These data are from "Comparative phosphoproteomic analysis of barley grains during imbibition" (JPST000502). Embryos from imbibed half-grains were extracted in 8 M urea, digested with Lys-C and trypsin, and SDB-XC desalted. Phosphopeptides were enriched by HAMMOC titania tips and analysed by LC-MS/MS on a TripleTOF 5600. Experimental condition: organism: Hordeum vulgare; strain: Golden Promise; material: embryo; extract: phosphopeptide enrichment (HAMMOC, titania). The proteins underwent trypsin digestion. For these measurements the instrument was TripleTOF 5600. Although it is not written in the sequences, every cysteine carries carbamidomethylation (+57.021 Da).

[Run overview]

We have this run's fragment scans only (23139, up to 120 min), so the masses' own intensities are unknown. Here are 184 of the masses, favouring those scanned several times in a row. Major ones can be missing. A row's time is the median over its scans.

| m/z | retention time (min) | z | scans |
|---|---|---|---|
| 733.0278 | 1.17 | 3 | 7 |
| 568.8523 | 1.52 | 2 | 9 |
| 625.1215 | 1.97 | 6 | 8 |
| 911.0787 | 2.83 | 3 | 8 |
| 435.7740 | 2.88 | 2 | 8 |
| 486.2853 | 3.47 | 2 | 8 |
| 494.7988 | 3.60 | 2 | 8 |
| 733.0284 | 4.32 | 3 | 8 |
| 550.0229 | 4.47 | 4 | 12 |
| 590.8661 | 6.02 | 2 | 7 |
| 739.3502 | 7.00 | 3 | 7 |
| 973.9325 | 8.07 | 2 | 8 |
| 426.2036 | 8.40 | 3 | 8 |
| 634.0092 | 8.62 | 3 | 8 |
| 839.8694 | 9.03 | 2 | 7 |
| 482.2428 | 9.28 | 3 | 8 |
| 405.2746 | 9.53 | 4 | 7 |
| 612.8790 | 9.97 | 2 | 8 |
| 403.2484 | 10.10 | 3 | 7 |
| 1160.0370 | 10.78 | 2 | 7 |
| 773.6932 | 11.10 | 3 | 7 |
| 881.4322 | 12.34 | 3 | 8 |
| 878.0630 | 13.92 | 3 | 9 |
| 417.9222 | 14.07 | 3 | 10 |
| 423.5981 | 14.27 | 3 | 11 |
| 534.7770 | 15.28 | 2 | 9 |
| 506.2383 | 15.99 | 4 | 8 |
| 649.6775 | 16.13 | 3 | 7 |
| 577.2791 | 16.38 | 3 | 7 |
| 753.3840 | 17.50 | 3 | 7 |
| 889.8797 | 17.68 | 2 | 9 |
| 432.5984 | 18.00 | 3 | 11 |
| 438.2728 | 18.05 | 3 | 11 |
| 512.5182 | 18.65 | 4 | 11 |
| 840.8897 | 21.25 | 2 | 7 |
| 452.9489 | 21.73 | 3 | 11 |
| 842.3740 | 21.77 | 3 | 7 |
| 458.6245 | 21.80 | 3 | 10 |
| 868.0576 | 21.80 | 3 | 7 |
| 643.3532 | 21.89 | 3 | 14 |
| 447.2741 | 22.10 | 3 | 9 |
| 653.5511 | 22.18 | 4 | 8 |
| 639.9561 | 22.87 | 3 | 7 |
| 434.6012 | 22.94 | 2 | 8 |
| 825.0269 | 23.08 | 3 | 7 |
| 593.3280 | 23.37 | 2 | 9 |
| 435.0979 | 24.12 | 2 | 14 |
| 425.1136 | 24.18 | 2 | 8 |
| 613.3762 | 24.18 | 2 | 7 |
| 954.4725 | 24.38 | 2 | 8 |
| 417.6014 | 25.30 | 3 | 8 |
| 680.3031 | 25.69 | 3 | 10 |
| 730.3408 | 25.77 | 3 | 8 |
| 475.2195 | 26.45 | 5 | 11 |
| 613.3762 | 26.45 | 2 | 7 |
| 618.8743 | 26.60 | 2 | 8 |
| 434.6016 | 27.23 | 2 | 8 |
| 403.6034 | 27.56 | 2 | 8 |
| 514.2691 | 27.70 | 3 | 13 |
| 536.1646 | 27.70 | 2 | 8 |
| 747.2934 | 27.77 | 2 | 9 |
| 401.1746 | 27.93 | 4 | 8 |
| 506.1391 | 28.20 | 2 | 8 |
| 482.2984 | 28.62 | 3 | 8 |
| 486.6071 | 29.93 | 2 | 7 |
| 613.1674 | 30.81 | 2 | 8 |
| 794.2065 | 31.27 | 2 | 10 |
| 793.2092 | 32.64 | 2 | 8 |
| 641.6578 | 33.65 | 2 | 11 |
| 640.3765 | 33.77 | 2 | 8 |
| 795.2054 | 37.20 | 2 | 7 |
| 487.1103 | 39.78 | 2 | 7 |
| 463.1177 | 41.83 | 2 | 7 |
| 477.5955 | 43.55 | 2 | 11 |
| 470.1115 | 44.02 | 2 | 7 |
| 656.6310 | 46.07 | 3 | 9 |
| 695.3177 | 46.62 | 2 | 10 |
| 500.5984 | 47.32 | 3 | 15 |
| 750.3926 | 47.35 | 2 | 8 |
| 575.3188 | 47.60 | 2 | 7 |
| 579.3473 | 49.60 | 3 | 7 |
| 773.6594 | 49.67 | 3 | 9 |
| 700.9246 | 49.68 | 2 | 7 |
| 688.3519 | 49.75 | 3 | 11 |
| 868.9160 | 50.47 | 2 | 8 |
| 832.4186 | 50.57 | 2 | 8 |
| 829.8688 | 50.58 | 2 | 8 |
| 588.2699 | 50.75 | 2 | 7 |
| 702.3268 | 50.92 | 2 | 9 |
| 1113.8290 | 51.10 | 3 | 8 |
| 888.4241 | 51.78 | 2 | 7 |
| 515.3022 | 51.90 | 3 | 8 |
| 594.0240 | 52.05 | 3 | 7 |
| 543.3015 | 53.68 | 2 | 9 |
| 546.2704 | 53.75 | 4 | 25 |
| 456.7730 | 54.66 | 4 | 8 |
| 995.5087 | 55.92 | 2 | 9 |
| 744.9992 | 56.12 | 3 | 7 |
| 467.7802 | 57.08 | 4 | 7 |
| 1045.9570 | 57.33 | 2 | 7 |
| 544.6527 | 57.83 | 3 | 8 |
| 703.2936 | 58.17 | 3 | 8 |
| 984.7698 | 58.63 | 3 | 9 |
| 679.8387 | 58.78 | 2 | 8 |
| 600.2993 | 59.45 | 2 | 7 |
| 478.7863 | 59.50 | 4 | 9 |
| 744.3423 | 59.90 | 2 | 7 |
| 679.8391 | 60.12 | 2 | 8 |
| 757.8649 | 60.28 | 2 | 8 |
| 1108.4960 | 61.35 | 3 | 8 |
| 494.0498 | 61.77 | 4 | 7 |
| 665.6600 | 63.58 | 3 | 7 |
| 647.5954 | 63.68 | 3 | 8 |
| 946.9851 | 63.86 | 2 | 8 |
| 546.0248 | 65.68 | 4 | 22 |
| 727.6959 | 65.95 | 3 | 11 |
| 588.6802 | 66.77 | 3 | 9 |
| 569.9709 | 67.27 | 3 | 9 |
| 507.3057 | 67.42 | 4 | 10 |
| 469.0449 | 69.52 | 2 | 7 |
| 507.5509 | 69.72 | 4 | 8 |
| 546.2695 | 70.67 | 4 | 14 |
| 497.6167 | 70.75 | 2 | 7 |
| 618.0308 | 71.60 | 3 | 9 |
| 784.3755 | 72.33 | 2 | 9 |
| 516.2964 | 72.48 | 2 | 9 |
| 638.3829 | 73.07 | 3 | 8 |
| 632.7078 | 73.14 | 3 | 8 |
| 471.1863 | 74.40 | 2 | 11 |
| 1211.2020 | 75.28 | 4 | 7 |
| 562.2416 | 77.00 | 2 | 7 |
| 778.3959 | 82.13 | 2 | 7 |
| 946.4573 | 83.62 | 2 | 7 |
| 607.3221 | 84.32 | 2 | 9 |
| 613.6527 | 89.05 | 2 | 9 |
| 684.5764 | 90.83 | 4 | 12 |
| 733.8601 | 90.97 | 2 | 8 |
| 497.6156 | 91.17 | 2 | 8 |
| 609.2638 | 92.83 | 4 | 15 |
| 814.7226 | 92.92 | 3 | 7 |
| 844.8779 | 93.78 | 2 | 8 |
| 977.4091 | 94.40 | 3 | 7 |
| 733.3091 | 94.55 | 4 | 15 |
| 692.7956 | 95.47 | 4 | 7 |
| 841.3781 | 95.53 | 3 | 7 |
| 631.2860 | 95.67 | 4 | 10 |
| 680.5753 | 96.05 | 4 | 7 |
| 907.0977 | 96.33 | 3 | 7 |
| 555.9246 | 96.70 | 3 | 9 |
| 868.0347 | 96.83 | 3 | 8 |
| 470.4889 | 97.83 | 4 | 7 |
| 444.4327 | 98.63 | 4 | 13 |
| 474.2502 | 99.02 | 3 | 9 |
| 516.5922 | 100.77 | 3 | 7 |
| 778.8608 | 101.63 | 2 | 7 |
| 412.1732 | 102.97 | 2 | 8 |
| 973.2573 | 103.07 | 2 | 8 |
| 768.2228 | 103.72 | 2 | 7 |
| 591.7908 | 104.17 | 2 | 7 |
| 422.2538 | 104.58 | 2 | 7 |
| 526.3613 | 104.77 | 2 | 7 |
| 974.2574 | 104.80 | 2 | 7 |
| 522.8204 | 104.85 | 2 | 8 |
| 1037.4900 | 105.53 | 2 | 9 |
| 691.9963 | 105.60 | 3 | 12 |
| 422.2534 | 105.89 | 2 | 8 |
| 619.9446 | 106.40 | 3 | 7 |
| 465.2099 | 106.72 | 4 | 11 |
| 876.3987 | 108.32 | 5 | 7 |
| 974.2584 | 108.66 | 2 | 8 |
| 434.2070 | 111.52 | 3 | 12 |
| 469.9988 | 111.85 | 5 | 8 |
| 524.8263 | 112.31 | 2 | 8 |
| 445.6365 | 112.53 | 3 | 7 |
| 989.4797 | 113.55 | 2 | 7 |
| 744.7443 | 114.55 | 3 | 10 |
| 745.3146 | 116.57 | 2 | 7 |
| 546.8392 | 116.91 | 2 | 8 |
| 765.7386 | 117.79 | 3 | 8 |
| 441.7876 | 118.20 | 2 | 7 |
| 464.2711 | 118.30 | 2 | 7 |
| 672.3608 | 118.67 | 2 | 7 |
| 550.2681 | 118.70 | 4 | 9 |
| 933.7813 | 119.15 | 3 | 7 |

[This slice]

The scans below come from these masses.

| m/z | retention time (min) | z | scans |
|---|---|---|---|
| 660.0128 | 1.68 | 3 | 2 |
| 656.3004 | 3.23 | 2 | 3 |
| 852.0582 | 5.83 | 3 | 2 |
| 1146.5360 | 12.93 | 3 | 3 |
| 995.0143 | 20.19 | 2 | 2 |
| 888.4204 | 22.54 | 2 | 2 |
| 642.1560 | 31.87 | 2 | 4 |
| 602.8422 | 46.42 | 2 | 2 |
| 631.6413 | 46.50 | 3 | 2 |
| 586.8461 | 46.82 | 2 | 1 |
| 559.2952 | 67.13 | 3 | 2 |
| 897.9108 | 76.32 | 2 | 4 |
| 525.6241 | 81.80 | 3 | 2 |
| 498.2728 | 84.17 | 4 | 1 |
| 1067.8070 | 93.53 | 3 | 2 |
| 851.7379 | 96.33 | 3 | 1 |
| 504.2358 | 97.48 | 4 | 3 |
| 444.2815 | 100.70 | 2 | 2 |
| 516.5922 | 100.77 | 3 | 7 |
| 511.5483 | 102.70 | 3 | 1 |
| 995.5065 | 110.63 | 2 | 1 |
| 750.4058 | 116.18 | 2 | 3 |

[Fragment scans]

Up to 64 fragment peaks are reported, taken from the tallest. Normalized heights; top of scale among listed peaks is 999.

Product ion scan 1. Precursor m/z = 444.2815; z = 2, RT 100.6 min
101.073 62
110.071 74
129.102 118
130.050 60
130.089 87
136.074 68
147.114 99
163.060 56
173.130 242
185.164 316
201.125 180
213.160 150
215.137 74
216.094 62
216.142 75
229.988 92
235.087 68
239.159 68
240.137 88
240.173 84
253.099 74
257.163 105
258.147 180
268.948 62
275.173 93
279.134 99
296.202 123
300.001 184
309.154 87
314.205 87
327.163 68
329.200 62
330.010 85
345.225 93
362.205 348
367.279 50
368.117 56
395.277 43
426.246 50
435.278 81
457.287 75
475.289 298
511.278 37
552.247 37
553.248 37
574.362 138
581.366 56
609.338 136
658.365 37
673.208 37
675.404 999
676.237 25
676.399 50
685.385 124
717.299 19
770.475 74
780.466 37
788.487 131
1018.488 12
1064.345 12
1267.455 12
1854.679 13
Best candidate: VLTVISQK
Posterior probability: 99%
Also possible: none
Peak assignments: {"147.114": "y1", "275.173": "y2", "362.205": "y3", "475.289": "y4", "574.362": "y5", "675.404": "y6", "788.487": "y7", "213.160": "b2", "314.205": "b3", "129.102": "y1-18", "257.163": "y2-18", "258.147": "y2-17", "658.365": "y6-17", "329.200": "y6-18(2+)", "770.475": "y7-18", "296.202": "b3-18", "185.164": "a2", "435.278": "prec-18(2+)", "173.130": "int. TV-28", "201.125": "int. TV", "101.073": "imm. Q"}

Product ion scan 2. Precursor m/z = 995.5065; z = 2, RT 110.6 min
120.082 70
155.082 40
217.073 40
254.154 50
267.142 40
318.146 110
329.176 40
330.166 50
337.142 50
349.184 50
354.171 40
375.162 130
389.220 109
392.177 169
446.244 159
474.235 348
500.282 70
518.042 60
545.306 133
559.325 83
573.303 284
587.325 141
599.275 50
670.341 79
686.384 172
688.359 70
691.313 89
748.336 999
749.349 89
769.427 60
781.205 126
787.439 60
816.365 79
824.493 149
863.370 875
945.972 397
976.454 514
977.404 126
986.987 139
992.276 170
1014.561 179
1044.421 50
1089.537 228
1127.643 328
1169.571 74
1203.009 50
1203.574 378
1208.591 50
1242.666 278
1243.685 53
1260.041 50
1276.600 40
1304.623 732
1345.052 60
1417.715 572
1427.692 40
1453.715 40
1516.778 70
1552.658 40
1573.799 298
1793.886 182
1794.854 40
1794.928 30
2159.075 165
Best candidate: VPGYGVITNIIN(+0.98)GGLECGR
Posterior probability: 99%
Also possible: none
Peak assignments: {"392.177": "y3", "691.313": "y6", "748.336": "y7", "863.370": "y8", "976.454": "y9", "1089.537": "y10", "1203.574": "y11", "1304.623": "y12", "1417.715": "y13", "1516.778": "y14", "1573.799": "y15", "1793.886": "y17", "945.972": "y18(2+)", "254.154": "b3", "474.235": "b5", "573.303": "b6", "686.384": "b7", "787.439": "b8", "1014.561": "b10", "1127.643": "b11", "1242.666": "b12", "769.427": "b8-18", "545.306": "a6", "986.987": "prec-17(2+)", "155.082": "int. PG", "318.146": "int. PGY"}

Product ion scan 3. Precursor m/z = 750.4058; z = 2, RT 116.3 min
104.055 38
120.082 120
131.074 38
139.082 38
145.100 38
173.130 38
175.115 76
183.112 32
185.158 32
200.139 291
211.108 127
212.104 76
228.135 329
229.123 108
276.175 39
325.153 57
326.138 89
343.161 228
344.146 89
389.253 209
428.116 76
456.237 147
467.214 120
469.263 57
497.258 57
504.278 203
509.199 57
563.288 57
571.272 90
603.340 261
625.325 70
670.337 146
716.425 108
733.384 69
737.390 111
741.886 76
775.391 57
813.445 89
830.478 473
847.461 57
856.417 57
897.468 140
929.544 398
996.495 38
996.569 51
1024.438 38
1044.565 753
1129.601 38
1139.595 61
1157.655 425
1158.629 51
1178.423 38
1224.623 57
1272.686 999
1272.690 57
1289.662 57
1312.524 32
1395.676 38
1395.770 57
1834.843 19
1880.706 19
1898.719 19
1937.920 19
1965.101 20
Best candidate: NLDLDVNLVN(+0.98)ITR
Posterior probability: 99%
Also possible: none
Peak assignments: {"389.253": "y3", "504.278": "y4", "603.340": "y5", "716.425": "y6", "830.478": "y7", "929.544": "y8", "1044.565": "y9", "1157.655": "y10", "1272.686": "y11", "228.135": "b2", "343.161": "b3", "456.237": "b4", "571.272": "b5", "670.337": "b6", "897.468": "b8", "1224.623": "b11", "813.445": "y7-17", "211.108": "b2-17", "325.153": "b3-18", "326.138": "b3-17", "200.139": "a2", "741.886": "prec-17(2+)", "344.146": "int. DLD"}

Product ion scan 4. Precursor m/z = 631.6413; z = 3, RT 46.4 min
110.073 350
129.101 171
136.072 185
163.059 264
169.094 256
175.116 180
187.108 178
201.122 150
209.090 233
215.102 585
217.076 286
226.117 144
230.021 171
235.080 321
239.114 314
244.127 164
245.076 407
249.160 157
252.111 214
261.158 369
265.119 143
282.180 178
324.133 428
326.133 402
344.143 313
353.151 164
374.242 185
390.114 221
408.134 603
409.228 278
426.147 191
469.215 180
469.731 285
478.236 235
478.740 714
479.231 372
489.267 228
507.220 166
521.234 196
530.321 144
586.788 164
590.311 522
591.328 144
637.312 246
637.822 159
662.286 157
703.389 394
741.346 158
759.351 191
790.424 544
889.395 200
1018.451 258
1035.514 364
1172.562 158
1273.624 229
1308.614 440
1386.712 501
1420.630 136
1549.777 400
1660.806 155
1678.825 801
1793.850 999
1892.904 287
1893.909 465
Best candidate: VDEYITHNMSLTDINK
Posterior probability: 99%
Also possible: none
Peak assignments: {"261.158": "y2", "374.242": "y3", "489.267": "y4", "590.311": "y5", "703.389": "y6", "790.424": "y7", "1035.514": "y9", "1172.562": "y10", "586.788": "y10(2+)", "1273.624": "y11", "637.312": "y11(2+)", "1386.712": "y12", "1549.777": "y13", "1678.825": "y14", "1793.850": "y15", "215.102": "b2", "344.143": "b3", "129.101": "y1-18", "244.127": "y2-17", "1660.806": "y14-18", "326.133": "b3-18", "187.108": "a2", "1892.904": "prec", "201.122": "int. SL", "239.114": "int. TH", "245.076": "int. DE", "252.111": "int. HN", "110.073": "imm. H", "1893.909": "prec+i"}

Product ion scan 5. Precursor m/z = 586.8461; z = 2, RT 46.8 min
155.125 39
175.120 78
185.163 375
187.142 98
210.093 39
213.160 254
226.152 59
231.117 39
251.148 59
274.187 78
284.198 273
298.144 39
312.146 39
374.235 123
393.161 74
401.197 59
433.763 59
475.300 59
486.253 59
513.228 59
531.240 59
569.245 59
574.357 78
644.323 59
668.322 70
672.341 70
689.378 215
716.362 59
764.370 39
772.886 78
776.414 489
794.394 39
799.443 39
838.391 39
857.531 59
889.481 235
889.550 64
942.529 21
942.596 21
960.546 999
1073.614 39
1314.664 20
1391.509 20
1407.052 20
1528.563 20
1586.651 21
Best candidate: VIAISDVTGAVK
Posterior probability: 99%
Also possible: none
Peak assignments: {"374.235": "y4", "574.357": "y6", "689.378": "y7", "776.414": "y8", "960.546": "y10", "1073.614": "y11", "213.160": "b2", "284.198": "b3", "799.443": "b8", "942.529": "y10-18", "185.163": "a2"}

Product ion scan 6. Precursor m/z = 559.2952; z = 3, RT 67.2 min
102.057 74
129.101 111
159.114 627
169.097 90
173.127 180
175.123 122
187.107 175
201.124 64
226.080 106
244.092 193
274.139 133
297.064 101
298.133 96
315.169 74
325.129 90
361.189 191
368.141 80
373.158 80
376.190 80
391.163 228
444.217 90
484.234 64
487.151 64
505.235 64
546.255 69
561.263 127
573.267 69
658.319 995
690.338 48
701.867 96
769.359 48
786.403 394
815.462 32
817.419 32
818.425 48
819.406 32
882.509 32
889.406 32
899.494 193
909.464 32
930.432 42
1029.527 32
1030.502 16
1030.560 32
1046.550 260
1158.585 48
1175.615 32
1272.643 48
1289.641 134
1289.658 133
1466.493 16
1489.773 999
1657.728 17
Best candidate: SVSINEFLKPAEGER
Posterior probability: 99%
Also possible: none
Peak assignments: {"361.189": "y3", "561.263": "y5", "658.319": "y6", "786.403": "y7", "899.494": "y8", "1046.550": "y9", "1175.615": "y10", "1289.641": "y11", "701.867": "y12(2+)", "1489.773": "y13", "187.107": "b2", "274.139": "b3", "1029.527": "y9-17", "1158.585": "y10-17", "1272.643": "y11-17", "169.097": "b2-18", "484.234": "b5-17", "159.114": "a2", "173.127": "int. SI-28", "201.124": "int. SI", "226.080": "int. NE-18", "244.092": "int. NE", "315.169": "int. SIN", "391.163": "int. NEF"}

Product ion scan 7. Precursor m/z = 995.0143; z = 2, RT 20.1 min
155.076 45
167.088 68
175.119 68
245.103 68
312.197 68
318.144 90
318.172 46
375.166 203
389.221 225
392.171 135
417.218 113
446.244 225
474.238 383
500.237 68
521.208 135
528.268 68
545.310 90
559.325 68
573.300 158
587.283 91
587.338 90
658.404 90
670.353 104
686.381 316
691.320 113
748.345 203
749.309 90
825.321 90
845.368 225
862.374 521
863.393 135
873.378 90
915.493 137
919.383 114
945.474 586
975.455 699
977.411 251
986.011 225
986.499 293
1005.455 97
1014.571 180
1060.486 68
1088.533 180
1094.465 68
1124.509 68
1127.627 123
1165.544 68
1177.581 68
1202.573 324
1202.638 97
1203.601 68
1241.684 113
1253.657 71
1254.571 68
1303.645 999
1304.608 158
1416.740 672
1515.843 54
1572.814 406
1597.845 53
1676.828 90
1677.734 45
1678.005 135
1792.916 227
Compared with scan 2, the neutral mass is about 0.98 Da lighter. Shared peaks include that scan's b5, b6, b7, b10, b11, y3, y6 and y7. Moved by the same mass: that scan's b12 to 1241.684, y8 to 862.374, y9 to 975.455, y10 to 1088.533, y11 to 1202.573.
Best candidate: VPGYGVITNIINGGLECGR
Posterior probability: 99%
Also possible: none
Peak assignments: {"175.119": "y1", "392.171": "y3", "521.208": "y4", "691.320": "y6", "748.345": "y7", "862.374": "y8", "975.455": "y9", "1088.533": "y10", "1202.573": "y11", "1303.645": "y12", "1416.740": "y13", "1572.814": "y15", "1792.916": "y17", "945.474": "y18(2+)", "417.218": "b4", "474.238": "b5", "573.300": "b6", "686.381": "b7", "1014.571": "b10", "1127.627": "b11", "1241.684": "b12", "1597.845": "b16", "845.368": "y8-17", "545.310": "a6", "986.011": "prec-18(2+)", "986.499": "prec-17(2+)", "318.144": "int. PGY", "375.166": "int. PGYG"}

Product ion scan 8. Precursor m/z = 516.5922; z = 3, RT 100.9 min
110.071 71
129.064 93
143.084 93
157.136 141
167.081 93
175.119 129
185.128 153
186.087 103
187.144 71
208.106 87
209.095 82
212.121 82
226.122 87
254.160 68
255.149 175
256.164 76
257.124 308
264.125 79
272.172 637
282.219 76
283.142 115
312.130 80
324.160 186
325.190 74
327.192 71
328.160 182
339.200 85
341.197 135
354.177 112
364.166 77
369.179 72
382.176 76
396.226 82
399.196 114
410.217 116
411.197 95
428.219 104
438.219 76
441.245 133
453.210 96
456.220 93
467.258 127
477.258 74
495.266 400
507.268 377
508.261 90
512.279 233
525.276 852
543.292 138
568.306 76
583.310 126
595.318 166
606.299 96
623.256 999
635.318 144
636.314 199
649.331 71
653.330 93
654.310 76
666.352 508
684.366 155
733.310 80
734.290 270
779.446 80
Best candidate: LAAGQAATIQPSS(+79.97)PR
Posterior probability: 95%
Also possible: none
Peak assignments: {"175.119": "y1", "272.172": "y2", "623.256": "y5", "312.130": "y5(2+)", "185.128": "b2", "256.164": "b3", "441.245": "b5", "512.279": "b6", "583.310": "b7", "684.366": "b8", "254.160": "y2-18", "255.149": "y2-17", "341.197": "y3-98", "428.219": "y4-98", "525.276": "y5-98", "653.330": "y6-98", "733.310": "y6-18", "734.290": "y6-17", "666.352": "b8-18", "779.446": "b9-18", "157.136": "a2", "129.064": "int. AG", "186.087": "int. GQ", "257.124": "int. AGQ", "328.160": "int. AAGQ", "339.200": "int. IQP"}

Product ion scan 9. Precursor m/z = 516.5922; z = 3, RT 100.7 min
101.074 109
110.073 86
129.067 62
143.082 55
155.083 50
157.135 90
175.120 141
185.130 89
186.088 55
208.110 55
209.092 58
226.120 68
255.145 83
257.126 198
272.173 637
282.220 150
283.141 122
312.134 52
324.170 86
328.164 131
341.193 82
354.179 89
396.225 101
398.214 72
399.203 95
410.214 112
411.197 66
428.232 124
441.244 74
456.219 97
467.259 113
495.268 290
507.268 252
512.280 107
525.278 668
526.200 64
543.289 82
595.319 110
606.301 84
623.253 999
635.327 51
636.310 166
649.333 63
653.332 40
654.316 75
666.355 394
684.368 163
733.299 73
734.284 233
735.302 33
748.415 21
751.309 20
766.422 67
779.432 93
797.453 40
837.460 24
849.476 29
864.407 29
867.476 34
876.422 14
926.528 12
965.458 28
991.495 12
Same precursor as scan 8 and at about the same time. Recurring here: that scan's b2, b5, b6, b8, y1, y2, y5 and y5(2+).
Best candidate: LAAGQAATIQPSS(+79.97)PR
Posterior probability: 98%
Also possible: none
Peak assignments: {"175.120": "y1", "272.173": "y2", "526.200": "y4", "623.253": "y5", "312.134": "y5(2+)", "751.309": "y6", "864.407": "y7", "965.458": "y8", "185.130": "b2", "441.244": "b5", "512.280": "b6", "684.368": "b8", "797.453": "b9", "255.145": "y2-17", "341.193": "y3-98", "428.232": "y4-98", "525.278": "y5-98", "653.332": "y6-98", "733.299": "y6-18", "734.284": "y6-17", "766.422": "y7-98", "867.476": "y8-98", "666.355": "b8-18", "779.432": "b9-18", "157.135": "a2", "129.067": "int. AG", "143.082": "int. AA", "186.088": "int. GQ", "226.120": "int. QP", "257.126": "int. AGQ", "328.164": "int. AAGQ"}

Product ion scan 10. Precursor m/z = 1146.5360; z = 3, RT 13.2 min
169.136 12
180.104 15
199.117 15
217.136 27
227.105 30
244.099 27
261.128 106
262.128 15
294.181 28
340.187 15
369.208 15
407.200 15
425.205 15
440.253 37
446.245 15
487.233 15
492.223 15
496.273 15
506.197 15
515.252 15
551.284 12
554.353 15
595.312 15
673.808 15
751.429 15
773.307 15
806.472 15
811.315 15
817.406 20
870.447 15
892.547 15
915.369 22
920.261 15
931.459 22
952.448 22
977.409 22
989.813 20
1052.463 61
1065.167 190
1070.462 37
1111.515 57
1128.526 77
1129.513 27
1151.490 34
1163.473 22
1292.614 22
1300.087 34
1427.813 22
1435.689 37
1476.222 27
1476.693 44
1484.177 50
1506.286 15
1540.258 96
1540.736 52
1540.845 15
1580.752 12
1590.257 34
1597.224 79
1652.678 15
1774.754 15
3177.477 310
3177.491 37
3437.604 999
Best candidate: unassigned

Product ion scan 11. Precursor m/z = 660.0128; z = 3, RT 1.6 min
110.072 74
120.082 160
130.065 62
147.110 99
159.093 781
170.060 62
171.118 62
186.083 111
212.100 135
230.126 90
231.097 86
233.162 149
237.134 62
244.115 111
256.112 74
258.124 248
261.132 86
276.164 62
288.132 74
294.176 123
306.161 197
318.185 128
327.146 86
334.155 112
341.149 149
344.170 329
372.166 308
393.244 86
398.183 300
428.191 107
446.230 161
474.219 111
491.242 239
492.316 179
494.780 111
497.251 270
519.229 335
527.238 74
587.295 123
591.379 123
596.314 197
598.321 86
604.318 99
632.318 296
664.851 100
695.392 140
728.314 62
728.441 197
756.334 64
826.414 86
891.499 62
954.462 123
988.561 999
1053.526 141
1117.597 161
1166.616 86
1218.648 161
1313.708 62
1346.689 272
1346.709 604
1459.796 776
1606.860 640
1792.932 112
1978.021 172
Best candidate: GGAWFLGATEPYHVVVFK
Posterior probability: 99%
Also possible: none
Peak assignments: {"147.110": "y1", "294.176": "y2", "393.244": "y3", "492.316": "y4", "591.379": "y5", "728.441": "y6", "891.499": "y7", "988.561": "y8", "494.780": "y8(2+)", "1117.597": "y9", "1218.648": "y10", "1346.709": "y12", "1459.796": "y13", "1606.860": "y14", "1792.932": "y15", "186.083": "b3", "372.166": "b4", "519.229": "b5", "632.318": "b6", "664.851": "y12-18(2+)", "344.170": "a4", "604.318": "a6", "1978.021": "prec", "230.126": "int. AW-28", "231.097": "int. TE", "237.134": "int. HV", "258.124": "int. AW", "334.155": "int. WF", "398.183": "int. PYH", "497.251": "int. PYHV", "596.314": "int. PYHVV", "110.072": "imm. H", "120.082": "imm. F", "159.093": "imm. W"}

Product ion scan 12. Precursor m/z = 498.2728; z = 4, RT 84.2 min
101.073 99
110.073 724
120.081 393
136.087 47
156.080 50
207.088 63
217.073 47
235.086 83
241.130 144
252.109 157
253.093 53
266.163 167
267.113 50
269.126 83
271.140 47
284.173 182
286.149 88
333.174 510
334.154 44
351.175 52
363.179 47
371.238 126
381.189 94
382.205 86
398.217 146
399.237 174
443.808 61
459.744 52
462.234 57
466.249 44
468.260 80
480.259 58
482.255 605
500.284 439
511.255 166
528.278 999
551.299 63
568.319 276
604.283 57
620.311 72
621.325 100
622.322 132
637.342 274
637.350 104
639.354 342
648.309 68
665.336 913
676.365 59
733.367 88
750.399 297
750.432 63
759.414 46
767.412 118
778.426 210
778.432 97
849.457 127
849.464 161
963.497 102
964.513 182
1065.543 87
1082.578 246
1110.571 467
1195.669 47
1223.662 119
Best candidate: RELEHLANFLQAAVNHK
Posterior probability: 99%
Also possible: none
Peak assignments: {"284.173": "y2", "398.217": "y3", "568.319": "y5", "639.354": "y6", "767.412": "y7", "286.149": "b2", "399.237": "b3", "528.278": "b4", "665.336": "b5", "333.174": "b5(2+)", "778.426": "b6", "849.457": "b7", "963.497": "b8", "482.255": "b8(2+)", "1110.571": "b9", "1223.662": "b10", "676.365": "b11(2+)", "266.163": "y2-18", "381.189": "y3-17", "480.259": "y4-17", "551.299": "y5-17", "622.322": "y6-17", "750.399": "y7-17", "269.126": "b2-17", "382.205": "b3-17", "511.255": "b4-17", "648.309": "b5-17", "371.238": "a3", "500.284": "a4", "637.342": "a5", "1082.578": "a9", "252.109": "int. NH", "271.140": "int. QAA", "351.175": "int. VNH", "110.073": "imm. H", "120.081": "imm. F"}

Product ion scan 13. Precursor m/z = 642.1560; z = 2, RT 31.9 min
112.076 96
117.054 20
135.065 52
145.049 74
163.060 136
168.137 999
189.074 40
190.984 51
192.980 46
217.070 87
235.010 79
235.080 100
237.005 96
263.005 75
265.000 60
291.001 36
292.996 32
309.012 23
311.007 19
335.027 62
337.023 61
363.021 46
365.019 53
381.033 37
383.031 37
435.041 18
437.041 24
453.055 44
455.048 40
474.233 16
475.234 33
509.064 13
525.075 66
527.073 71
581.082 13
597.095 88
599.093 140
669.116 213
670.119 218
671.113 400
Best candidate: not identified

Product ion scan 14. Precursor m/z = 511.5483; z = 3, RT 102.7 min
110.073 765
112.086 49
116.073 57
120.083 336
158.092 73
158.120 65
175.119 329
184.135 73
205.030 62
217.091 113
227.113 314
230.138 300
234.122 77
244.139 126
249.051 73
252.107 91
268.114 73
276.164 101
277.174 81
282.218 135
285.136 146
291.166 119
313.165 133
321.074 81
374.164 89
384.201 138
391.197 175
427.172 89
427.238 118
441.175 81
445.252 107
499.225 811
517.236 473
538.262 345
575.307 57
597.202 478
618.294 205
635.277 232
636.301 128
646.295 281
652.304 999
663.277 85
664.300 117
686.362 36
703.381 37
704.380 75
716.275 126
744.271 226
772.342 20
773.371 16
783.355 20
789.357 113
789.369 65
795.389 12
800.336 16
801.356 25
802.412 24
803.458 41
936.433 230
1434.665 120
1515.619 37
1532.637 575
Best candidate: SRS(+79.97)ADFHNFSER
Posterior probability: 99%
Also possible: none
Peak assignments: {"175.119": "y1", "391.197": "y3", "538.262": "y4", "652.304": "y5", "789.369": "y6", "936.433": "y7", "244.139": "b2", "597.202": "b5", "744.271": "b6", "441.175": "b7(2+)", "158.092": "y1-17", "374.164": "y3-17", "635.277": "y5-17", "772.342": "y6-17", "517.236": "y8-18(2+)", "227.113": "b2-17", "313.165": "b3-98", "384.201": "b4-98", "499.225": "b5-98", "646.295": "b6-98", "783.355": "b7-98", "716.275": "a6", "1532.637": "prec", "252.107": "int. HN", "285.136": "int. FH", "110.073": "imm. H", "112.086": "imm. R-17", "120.083": "imm. F"}

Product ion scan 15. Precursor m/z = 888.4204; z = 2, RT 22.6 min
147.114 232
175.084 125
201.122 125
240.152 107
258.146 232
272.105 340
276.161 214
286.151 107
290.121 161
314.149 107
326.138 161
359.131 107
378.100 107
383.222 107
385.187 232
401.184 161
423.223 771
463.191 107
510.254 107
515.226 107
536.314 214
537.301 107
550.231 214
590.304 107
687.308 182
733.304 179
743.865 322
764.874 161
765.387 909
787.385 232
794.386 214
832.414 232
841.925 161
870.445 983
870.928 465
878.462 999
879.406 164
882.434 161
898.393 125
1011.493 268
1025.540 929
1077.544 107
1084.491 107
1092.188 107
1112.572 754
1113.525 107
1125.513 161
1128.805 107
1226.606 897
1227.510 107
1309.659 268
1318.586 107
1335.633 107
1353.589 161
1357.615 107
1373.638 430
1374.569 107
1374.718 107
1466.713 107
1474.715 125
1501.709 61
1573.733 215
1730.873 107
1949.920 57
Best candidate: AMSIM(+15.99)NSFINDIFEK
Posterior probability: 99%
Also possible: none
Peak assignments: {"147.114": "y1", "276.161": "y2", "423.223": "y3", "536.314": "y4", "765.387": "y6", "878.462": "y7", "1025.540": "y8", "1112.572": "y9", "1226.606": "y10", "1373.638": "y11", "743.865": "y12(2+)", "1573.733": "y13", "787.385": "y13(2+)", "290.121": "b3", "550.231": "b5", "898.393": "b8", "1125.513": "b10", "258.146": "y2-18", "272.105": "b3-18", "385.187": "b4-18", "733.304": "b7-18", "1335.633": "b12-18", "879.406": "prec-18(2+)"}

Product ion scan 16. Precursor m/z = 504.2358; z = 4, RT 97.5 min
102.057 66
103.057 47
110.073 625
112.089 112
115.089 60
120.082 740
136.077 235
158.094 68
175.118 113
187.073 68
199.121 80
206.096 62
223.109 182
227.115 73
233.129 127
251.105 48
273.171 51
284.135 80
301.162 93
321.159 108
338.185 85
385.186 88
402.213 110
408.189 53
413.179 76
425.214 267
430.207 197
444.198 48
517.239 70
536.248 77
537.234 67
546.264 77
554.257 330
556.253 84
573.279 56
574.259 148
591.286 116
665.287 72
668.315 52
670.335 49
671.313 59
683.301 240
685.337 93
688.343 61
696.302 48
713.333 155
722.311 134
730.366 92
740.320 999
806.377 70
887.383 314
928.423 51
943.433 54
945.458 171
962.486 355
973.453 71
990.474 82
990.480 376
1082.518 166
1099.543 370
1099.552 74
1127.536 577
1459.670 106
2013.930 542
Best candidate: RSGESGRPYHFGEESYR
Posterior probability: 99%
Also possible: none
Peak assignments: {"175.118": "y1", "338.185": "y2", "425.214": "y3", "554.257": "y4", "683.301": "y5", "740.320": "y6", "887.383": "y7", "444.198": "y7(2+)", "301.162": "b3", "430.207": "b4", "517.239": "b5", "574.259": "b6", "730.366": "b7", "990.474": "b9", "1127.536": "b10", "158.094": "y1-17", "321.159": "y2-17", "408.189": "y3-17", "536.248": "y4-18", "537.234": "y4-17", "665.287": "y5-18", "722.311": "y6-18", "227.115": "b2-17", "284.135": "b3-17", "413.179": "b4-17", "556.253": "b6-18", "713.333": "b7-17", "973.453": "b9-17", "273.171": "a3", "402.213": "a4", "546.264": "a6", "962.486": "a9", "1099.543": "a10", "2013.930": "prec", "187.073": "int. GE", "223.109": "int. SY-28", "251.105": "int. SY", "110.073": "imm. H", "120.082": "imm. F", "136.077": "imm. Y"}

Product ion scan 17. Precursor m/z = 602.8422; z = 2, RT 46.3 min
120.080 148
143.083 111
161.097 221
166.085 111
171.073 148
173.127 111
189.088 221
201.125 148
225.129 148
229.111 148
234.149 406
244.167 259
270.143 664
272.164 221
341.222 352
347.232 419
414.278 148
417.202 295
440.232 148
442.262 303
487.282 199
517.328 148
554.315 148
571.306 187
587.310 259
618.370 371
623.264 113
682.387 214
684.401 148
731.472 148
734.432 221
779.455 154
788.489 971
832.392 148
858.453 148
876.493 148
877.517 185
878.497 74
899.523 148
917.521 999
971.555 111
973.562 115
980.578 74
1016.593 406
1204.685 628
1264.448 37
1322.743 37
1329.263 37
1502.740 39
Best candidate: STVEGITGIISK
Posterior probability: 99%
Also possible: none
Peak assignments: {"234.149": "y2", "347.232": "y3", "517.328": "y5", "618.370": "y6", "731.472": "y7", "788.489": "y8", "917.521": "y9", "1016.593": "y10", "189.088": "b2", "417.202": "b4", "587.310": "b6", "858.453": "b9", "971.555": "b10", "899.523": "y9-18", "171.073": "b2-18", "270.143": "b3-18", "1204.685": "prec", "201.125": "int. TV", "272.164": "int. GIT"}

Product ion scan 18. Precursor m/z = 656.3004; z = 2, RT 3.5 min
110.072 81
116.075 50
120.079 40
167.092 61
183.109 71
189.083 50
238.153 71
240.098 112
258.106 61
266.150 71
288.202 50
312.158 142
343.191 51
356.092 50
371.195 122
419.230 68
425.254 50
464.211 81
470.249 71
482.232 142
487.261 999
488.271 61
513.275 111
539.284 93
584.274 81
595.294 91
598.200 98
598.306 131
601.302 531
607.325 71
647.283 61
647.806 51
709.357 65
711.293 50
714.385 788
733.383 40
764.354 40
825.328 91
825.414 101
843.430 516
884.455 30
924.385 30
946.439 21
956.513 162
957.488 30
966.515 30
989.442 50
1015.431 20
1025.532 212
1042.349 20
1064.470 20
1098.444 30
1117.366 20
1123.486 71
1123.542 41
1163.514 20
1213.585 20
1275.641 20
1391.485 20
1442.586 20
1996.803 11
Best candidate: STS(+79.97)LELNPNTR
Posterior probability: 98%
Also possible: none
Peak assignments: {"487.261": "y4", "601.302": "y5", "714.385": "y6", "843.430": "y7", "956.513": "y8", "711.293": "b6", "825.328": "b7", "584.274": "y5-17", "825.414": "y7-18", "470.249": "y8-17(2+)", "1025.532": "y9-98", "513.275": "y9-98(2+)", "258.106": "b3-98", "371.195": "b4-98"}

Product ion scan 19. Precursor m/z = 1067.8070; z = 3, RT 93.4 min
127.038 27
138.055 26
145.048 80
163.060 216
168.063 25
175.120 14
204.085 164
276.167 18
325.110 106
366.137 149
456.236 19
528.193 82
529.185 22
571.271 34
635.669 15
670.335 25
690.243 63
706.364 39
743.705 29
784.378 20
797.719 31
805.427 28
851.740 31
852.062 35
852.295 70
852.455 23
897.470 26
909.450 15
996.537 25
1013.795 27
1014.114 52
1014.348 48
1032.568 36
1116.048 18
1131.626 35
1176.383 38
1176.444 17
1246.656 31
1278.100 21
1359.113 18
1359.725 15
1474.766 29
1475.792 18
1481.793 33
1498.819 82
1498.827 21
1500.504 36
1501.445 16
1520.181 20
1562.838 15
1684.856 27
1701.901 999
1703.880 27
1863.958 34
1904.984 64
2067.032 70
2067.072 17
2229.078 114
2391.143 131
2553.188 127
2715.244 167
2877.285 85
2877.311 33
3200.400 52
Best candidate: NLDLDVNLVN(+1702.58)ITR
Posterior probability: 90%
Also possible: none
Peak assignments: {"175.120": "y1", "276.167": "y2", "571.271": "b5", "670.335": "b6", "784.378": "b7", "897.470": "b8", "996.537": "b9", "138.055": "HexNAc fragment oxonium", "168.063": "HexNAc-2H2O oxonium", "204.085": "HexNAc oxonium", "366.137": "HexHexNAc oxonium", "528.193": "Hex2HexNAc oxonium", "635.669": "Y2(3+)", "743.705": "Y4(3+)", "797.719": "Y5(3+)", "1498.819": "Y0", "1701.901": "Y1", "1904.984": "Y2", "2067.032": "Y3", "2229.078": "Y4", "2391.143": "Y5"}

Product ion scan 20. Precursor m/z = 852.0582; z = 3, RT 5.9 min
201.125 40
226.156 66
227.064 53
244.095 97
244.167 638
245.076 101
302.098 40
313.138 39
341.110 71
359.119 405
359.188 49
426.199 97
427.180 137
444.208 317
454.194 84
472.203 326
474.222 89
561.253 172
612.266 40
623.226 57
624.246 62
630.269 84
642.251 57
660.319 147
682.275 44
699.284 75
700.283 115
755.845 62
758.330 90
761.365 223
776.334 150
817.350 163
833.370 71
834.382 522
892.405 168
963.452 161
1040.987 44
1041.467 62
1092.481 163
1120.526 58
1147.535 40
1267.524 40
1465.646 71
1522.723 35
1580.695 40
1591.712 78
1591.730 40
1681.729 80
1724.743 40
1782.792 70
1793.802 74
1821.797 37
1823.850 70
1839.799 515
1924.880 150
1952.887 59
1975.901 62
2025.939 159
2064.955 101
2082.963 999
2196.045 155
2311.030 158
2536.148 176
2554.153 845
Best candidate: GGEDIGTTDVVRDFEAMTVSDDPK
Posterior probability: 99%
Also possible: none
Peak assignments: {"244.167": "y2", "359.188": "y3", "474.222": "y4", "561.253": "y5", "660.319": "y6", "761.365": "y7", "892.405": "y8", "963.452": "y9", "1092.481": "y10", "755.845": "y13(2+)", "1823.850": "y16", "1924.880": "y17", "2025.939": "y18", "2082.963": "y19", "2196.045": "y20", "244.095": "b3", "359.119": "b4", "472.203": "b5", "630.269": "b7", "1591.730": "b15", "1793.802": "b17", "1040.987": "b20(2+)", "2311.030": "b22", "226.156": "y2-18", "2064.955": "y19-18", "1147.535": "y21-17(2+)", "341.110": "b4-18", "454.194": "b5-18", "612.266": "b7-18", "1975.901": "b19-18", "444.208": "a5", "2554.153": "prec", "201.125": "int. TV", "227.064": "int. ED-18", "245.076": "int. ED", "302.098": "int. GED"}

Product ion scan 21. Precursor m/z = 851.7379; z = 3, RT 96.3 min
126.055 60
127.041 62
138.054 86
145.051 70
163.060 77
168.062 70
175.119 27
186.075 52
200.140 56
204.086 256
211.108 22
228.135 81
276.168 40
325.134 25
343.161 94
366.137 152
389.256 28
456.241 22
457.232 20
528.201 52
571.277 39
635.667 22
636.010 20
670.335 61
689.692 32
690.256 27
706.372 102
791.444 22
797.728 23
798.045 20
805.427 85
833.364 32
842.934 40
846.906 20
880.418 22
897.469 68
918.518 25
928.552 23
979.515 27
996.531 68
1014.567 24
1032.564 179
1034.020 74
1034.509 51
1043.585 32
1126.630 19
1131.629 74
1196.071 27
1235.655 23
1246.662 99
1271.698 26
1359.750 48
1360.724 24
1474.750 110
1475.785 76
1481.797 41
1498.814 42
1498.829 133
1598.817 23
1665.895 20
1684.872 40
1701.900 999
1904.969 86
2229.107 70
Best candidate: NLDLDVNLVN(+1054.37)ITR
Posterior probability: 90%
Also possible: none
Peak assignments: {"175.119": "y1", "276.168": "y2", "389.256": "y3", "928.552": "y8", "1043.585": "y9", "1271.698": "y11", "228.135": "b2", "343.161": "b3", "456.241": "b4", "571.277": "b5", "670.335": "b6", "897.469": "b8", "996.531": "b9", "211.108": "b2-17", "979.515": "b9-17", "200.140": "a2", "138.054": "HexNAc fragment oxonium", "168.062": "HexNAc-2H2O oxonium", "186.075": "HexNAc-H2O oxonium", "204.086": "HexNAc oxonium", "366.137": "HexHexNAc oxonium", "528.201": "Hex2HexNAc oxonium", "635.667": "Y2(3+)", "689.692": "Y3(3+)", "797.728": "Y5(3+)", "1034.020": "Y3(2+)", "1196.071": "Y5(2+)", "1498.829": "Y0", "1701.900": "Y1", "1904.969": "Y2", "2229.107": "Y4", "457.232": "int. LDLD"}

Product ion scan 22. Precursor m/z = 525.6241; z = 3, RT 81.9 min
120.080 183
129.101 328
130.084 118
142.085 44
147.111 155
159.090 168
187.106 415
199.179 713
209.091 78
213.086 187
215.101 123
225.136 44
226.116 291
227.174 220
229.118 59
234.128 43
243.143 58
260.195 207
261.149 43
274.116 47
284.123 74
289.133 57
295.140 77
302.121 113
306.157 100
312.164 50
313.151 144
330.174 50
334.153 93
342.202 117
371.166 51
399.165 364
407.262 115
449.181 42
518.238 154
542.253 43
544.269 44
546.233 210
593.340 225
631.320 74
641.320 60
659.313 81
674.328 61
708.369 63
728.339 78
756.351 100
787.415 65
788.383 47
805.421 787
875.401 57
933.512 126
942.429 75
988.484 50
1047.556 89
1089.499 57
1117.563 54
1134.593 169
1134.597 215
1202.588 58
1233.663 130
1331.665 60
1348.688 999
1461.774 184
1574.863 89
Best candidate: LIDVSNKPDWFLK
Posterior probability: 99%
Also possible: none
Peak assignments: {"147.111": "y1", "260.195": "y2", "407.262": "y3", "593.340": "y4", "708.369": "y5", "805.421": "y6", "933.512": "y7", "1047.556": "y8", "1134.593": "y9", "1233.663": "y10", "1348.688": "y11", "1461.774": "y12", "227.174": "b2", "342.202": "b3", "129.101": "y1-18", "130.084": "y1-17", "787.415": "y6-18", "788.383": "y6-17", "1117.563": "y9-17", "1331.665": "y11-17", "199.179": "a2", "187.106": "int. VS", "213.086": "int. PD", "215.101": "int. DV", "229.118": "int. ID", "243.143": "int. NK", "306.157": "int. WF-28", "312.164": "int. SNK-18", "330.174": "int. SNK", "334.153": "int. WF", "399.165": "int. PDW", "449.181": "int. DWF", "546.233": "int. PDWF", "659.313": "int. PDWFL", "120.080": "imm. F", "159.090": "imm. W"}

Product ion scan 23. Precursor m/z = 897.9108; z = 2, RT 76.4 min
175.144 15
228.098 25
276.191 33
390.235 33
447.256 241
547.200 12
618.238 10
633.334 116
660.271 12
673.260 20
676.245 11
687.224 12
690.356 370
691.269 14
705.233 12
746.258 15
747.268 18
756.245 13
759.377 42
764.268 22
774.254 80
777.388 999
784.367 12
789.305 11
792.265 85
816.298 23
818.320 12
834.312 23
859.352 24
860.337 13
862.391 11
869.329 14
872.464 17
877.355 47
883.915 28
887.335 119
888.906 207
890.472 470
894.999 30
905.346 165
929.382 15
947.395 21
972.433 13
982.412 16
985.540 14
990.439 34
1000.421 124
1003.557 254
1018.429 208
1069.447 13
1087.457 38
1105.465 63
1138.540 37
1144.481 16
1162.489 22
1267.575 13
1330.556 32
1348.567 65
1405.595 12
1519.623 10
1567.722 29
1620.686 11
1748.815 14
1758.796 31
Best candidate: VVFTADGTVM(+15.99)AACDHGK
Posterior probability: 75%
Also possible: something unlisted - 25%
Peak assignments: {"905.346": "y8", "1105.465": "y10", "1162.489": "y11", "1348.567": "y13", "447.256": "b4", "633.334": "b6", "690.356": "b7", "890.472": "b9", "887.335": "y8-18", "1087.457": "y10-18", "1144.481": "y11-18", "1330.556": "y13-18", "872.464": "b9-18", "888.906": "prec-18(2+)"}

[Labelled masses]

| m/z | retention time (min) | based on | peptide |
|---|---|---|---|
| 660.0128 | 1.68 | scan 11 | GGAWFLGATEPYHVVVFK |
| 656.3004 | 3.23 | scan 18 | STS(+79.97)LELNPNTR |
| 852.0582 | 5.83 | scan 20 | GGEDIGTTDVVRDFEAMTVSDDPK |
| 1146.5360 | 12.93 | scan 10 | unknown |
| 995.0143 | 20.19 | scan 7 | VPGYGVITNIINGGLECGR |
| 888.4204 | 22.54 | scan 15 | AMSIM(+15.99)NSFINDIFEK |
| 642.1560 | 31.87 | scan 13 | unknown |
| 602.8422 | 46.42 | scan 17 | STVEGITGIISK |
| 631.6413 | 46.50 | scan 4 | VDEYITHNMSLTDINK |
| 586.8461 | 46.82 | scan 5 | VIAISDVTGAVK |
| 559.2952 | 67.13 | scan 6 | SVSINEFLKPAEGER |
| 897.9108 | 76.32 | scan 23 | VVFTADGTVM(+15.99)AACDHGK (uncertain) |
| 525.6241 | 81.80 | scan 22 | LIDVSNKPDWFLK |
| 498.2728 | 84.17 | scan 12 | RELEHLANFLQAAVNHK |
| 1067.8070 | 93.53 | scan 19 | NLDLDVNLVN(+1702.58)ITR |
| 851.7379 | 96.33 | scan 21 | NLDLDVNLVN(+1054.37)ITR |
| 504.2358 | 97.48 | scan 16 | RSGESGRPYHFGEESYR |
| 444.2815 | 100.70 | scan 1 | VLTVISQK |
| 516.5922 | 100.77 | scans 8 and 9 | LAAGQAATIQPSS(+79.97)PR |
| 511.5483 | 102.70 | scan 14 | SRS(+79.97)ADFHNFSER |
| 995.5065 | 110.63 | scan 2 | VPGYGVITNIIN(+0.98)GGLECGR |
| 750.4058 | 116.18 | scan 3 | NLDLDVNLVN(+0.98)ITR |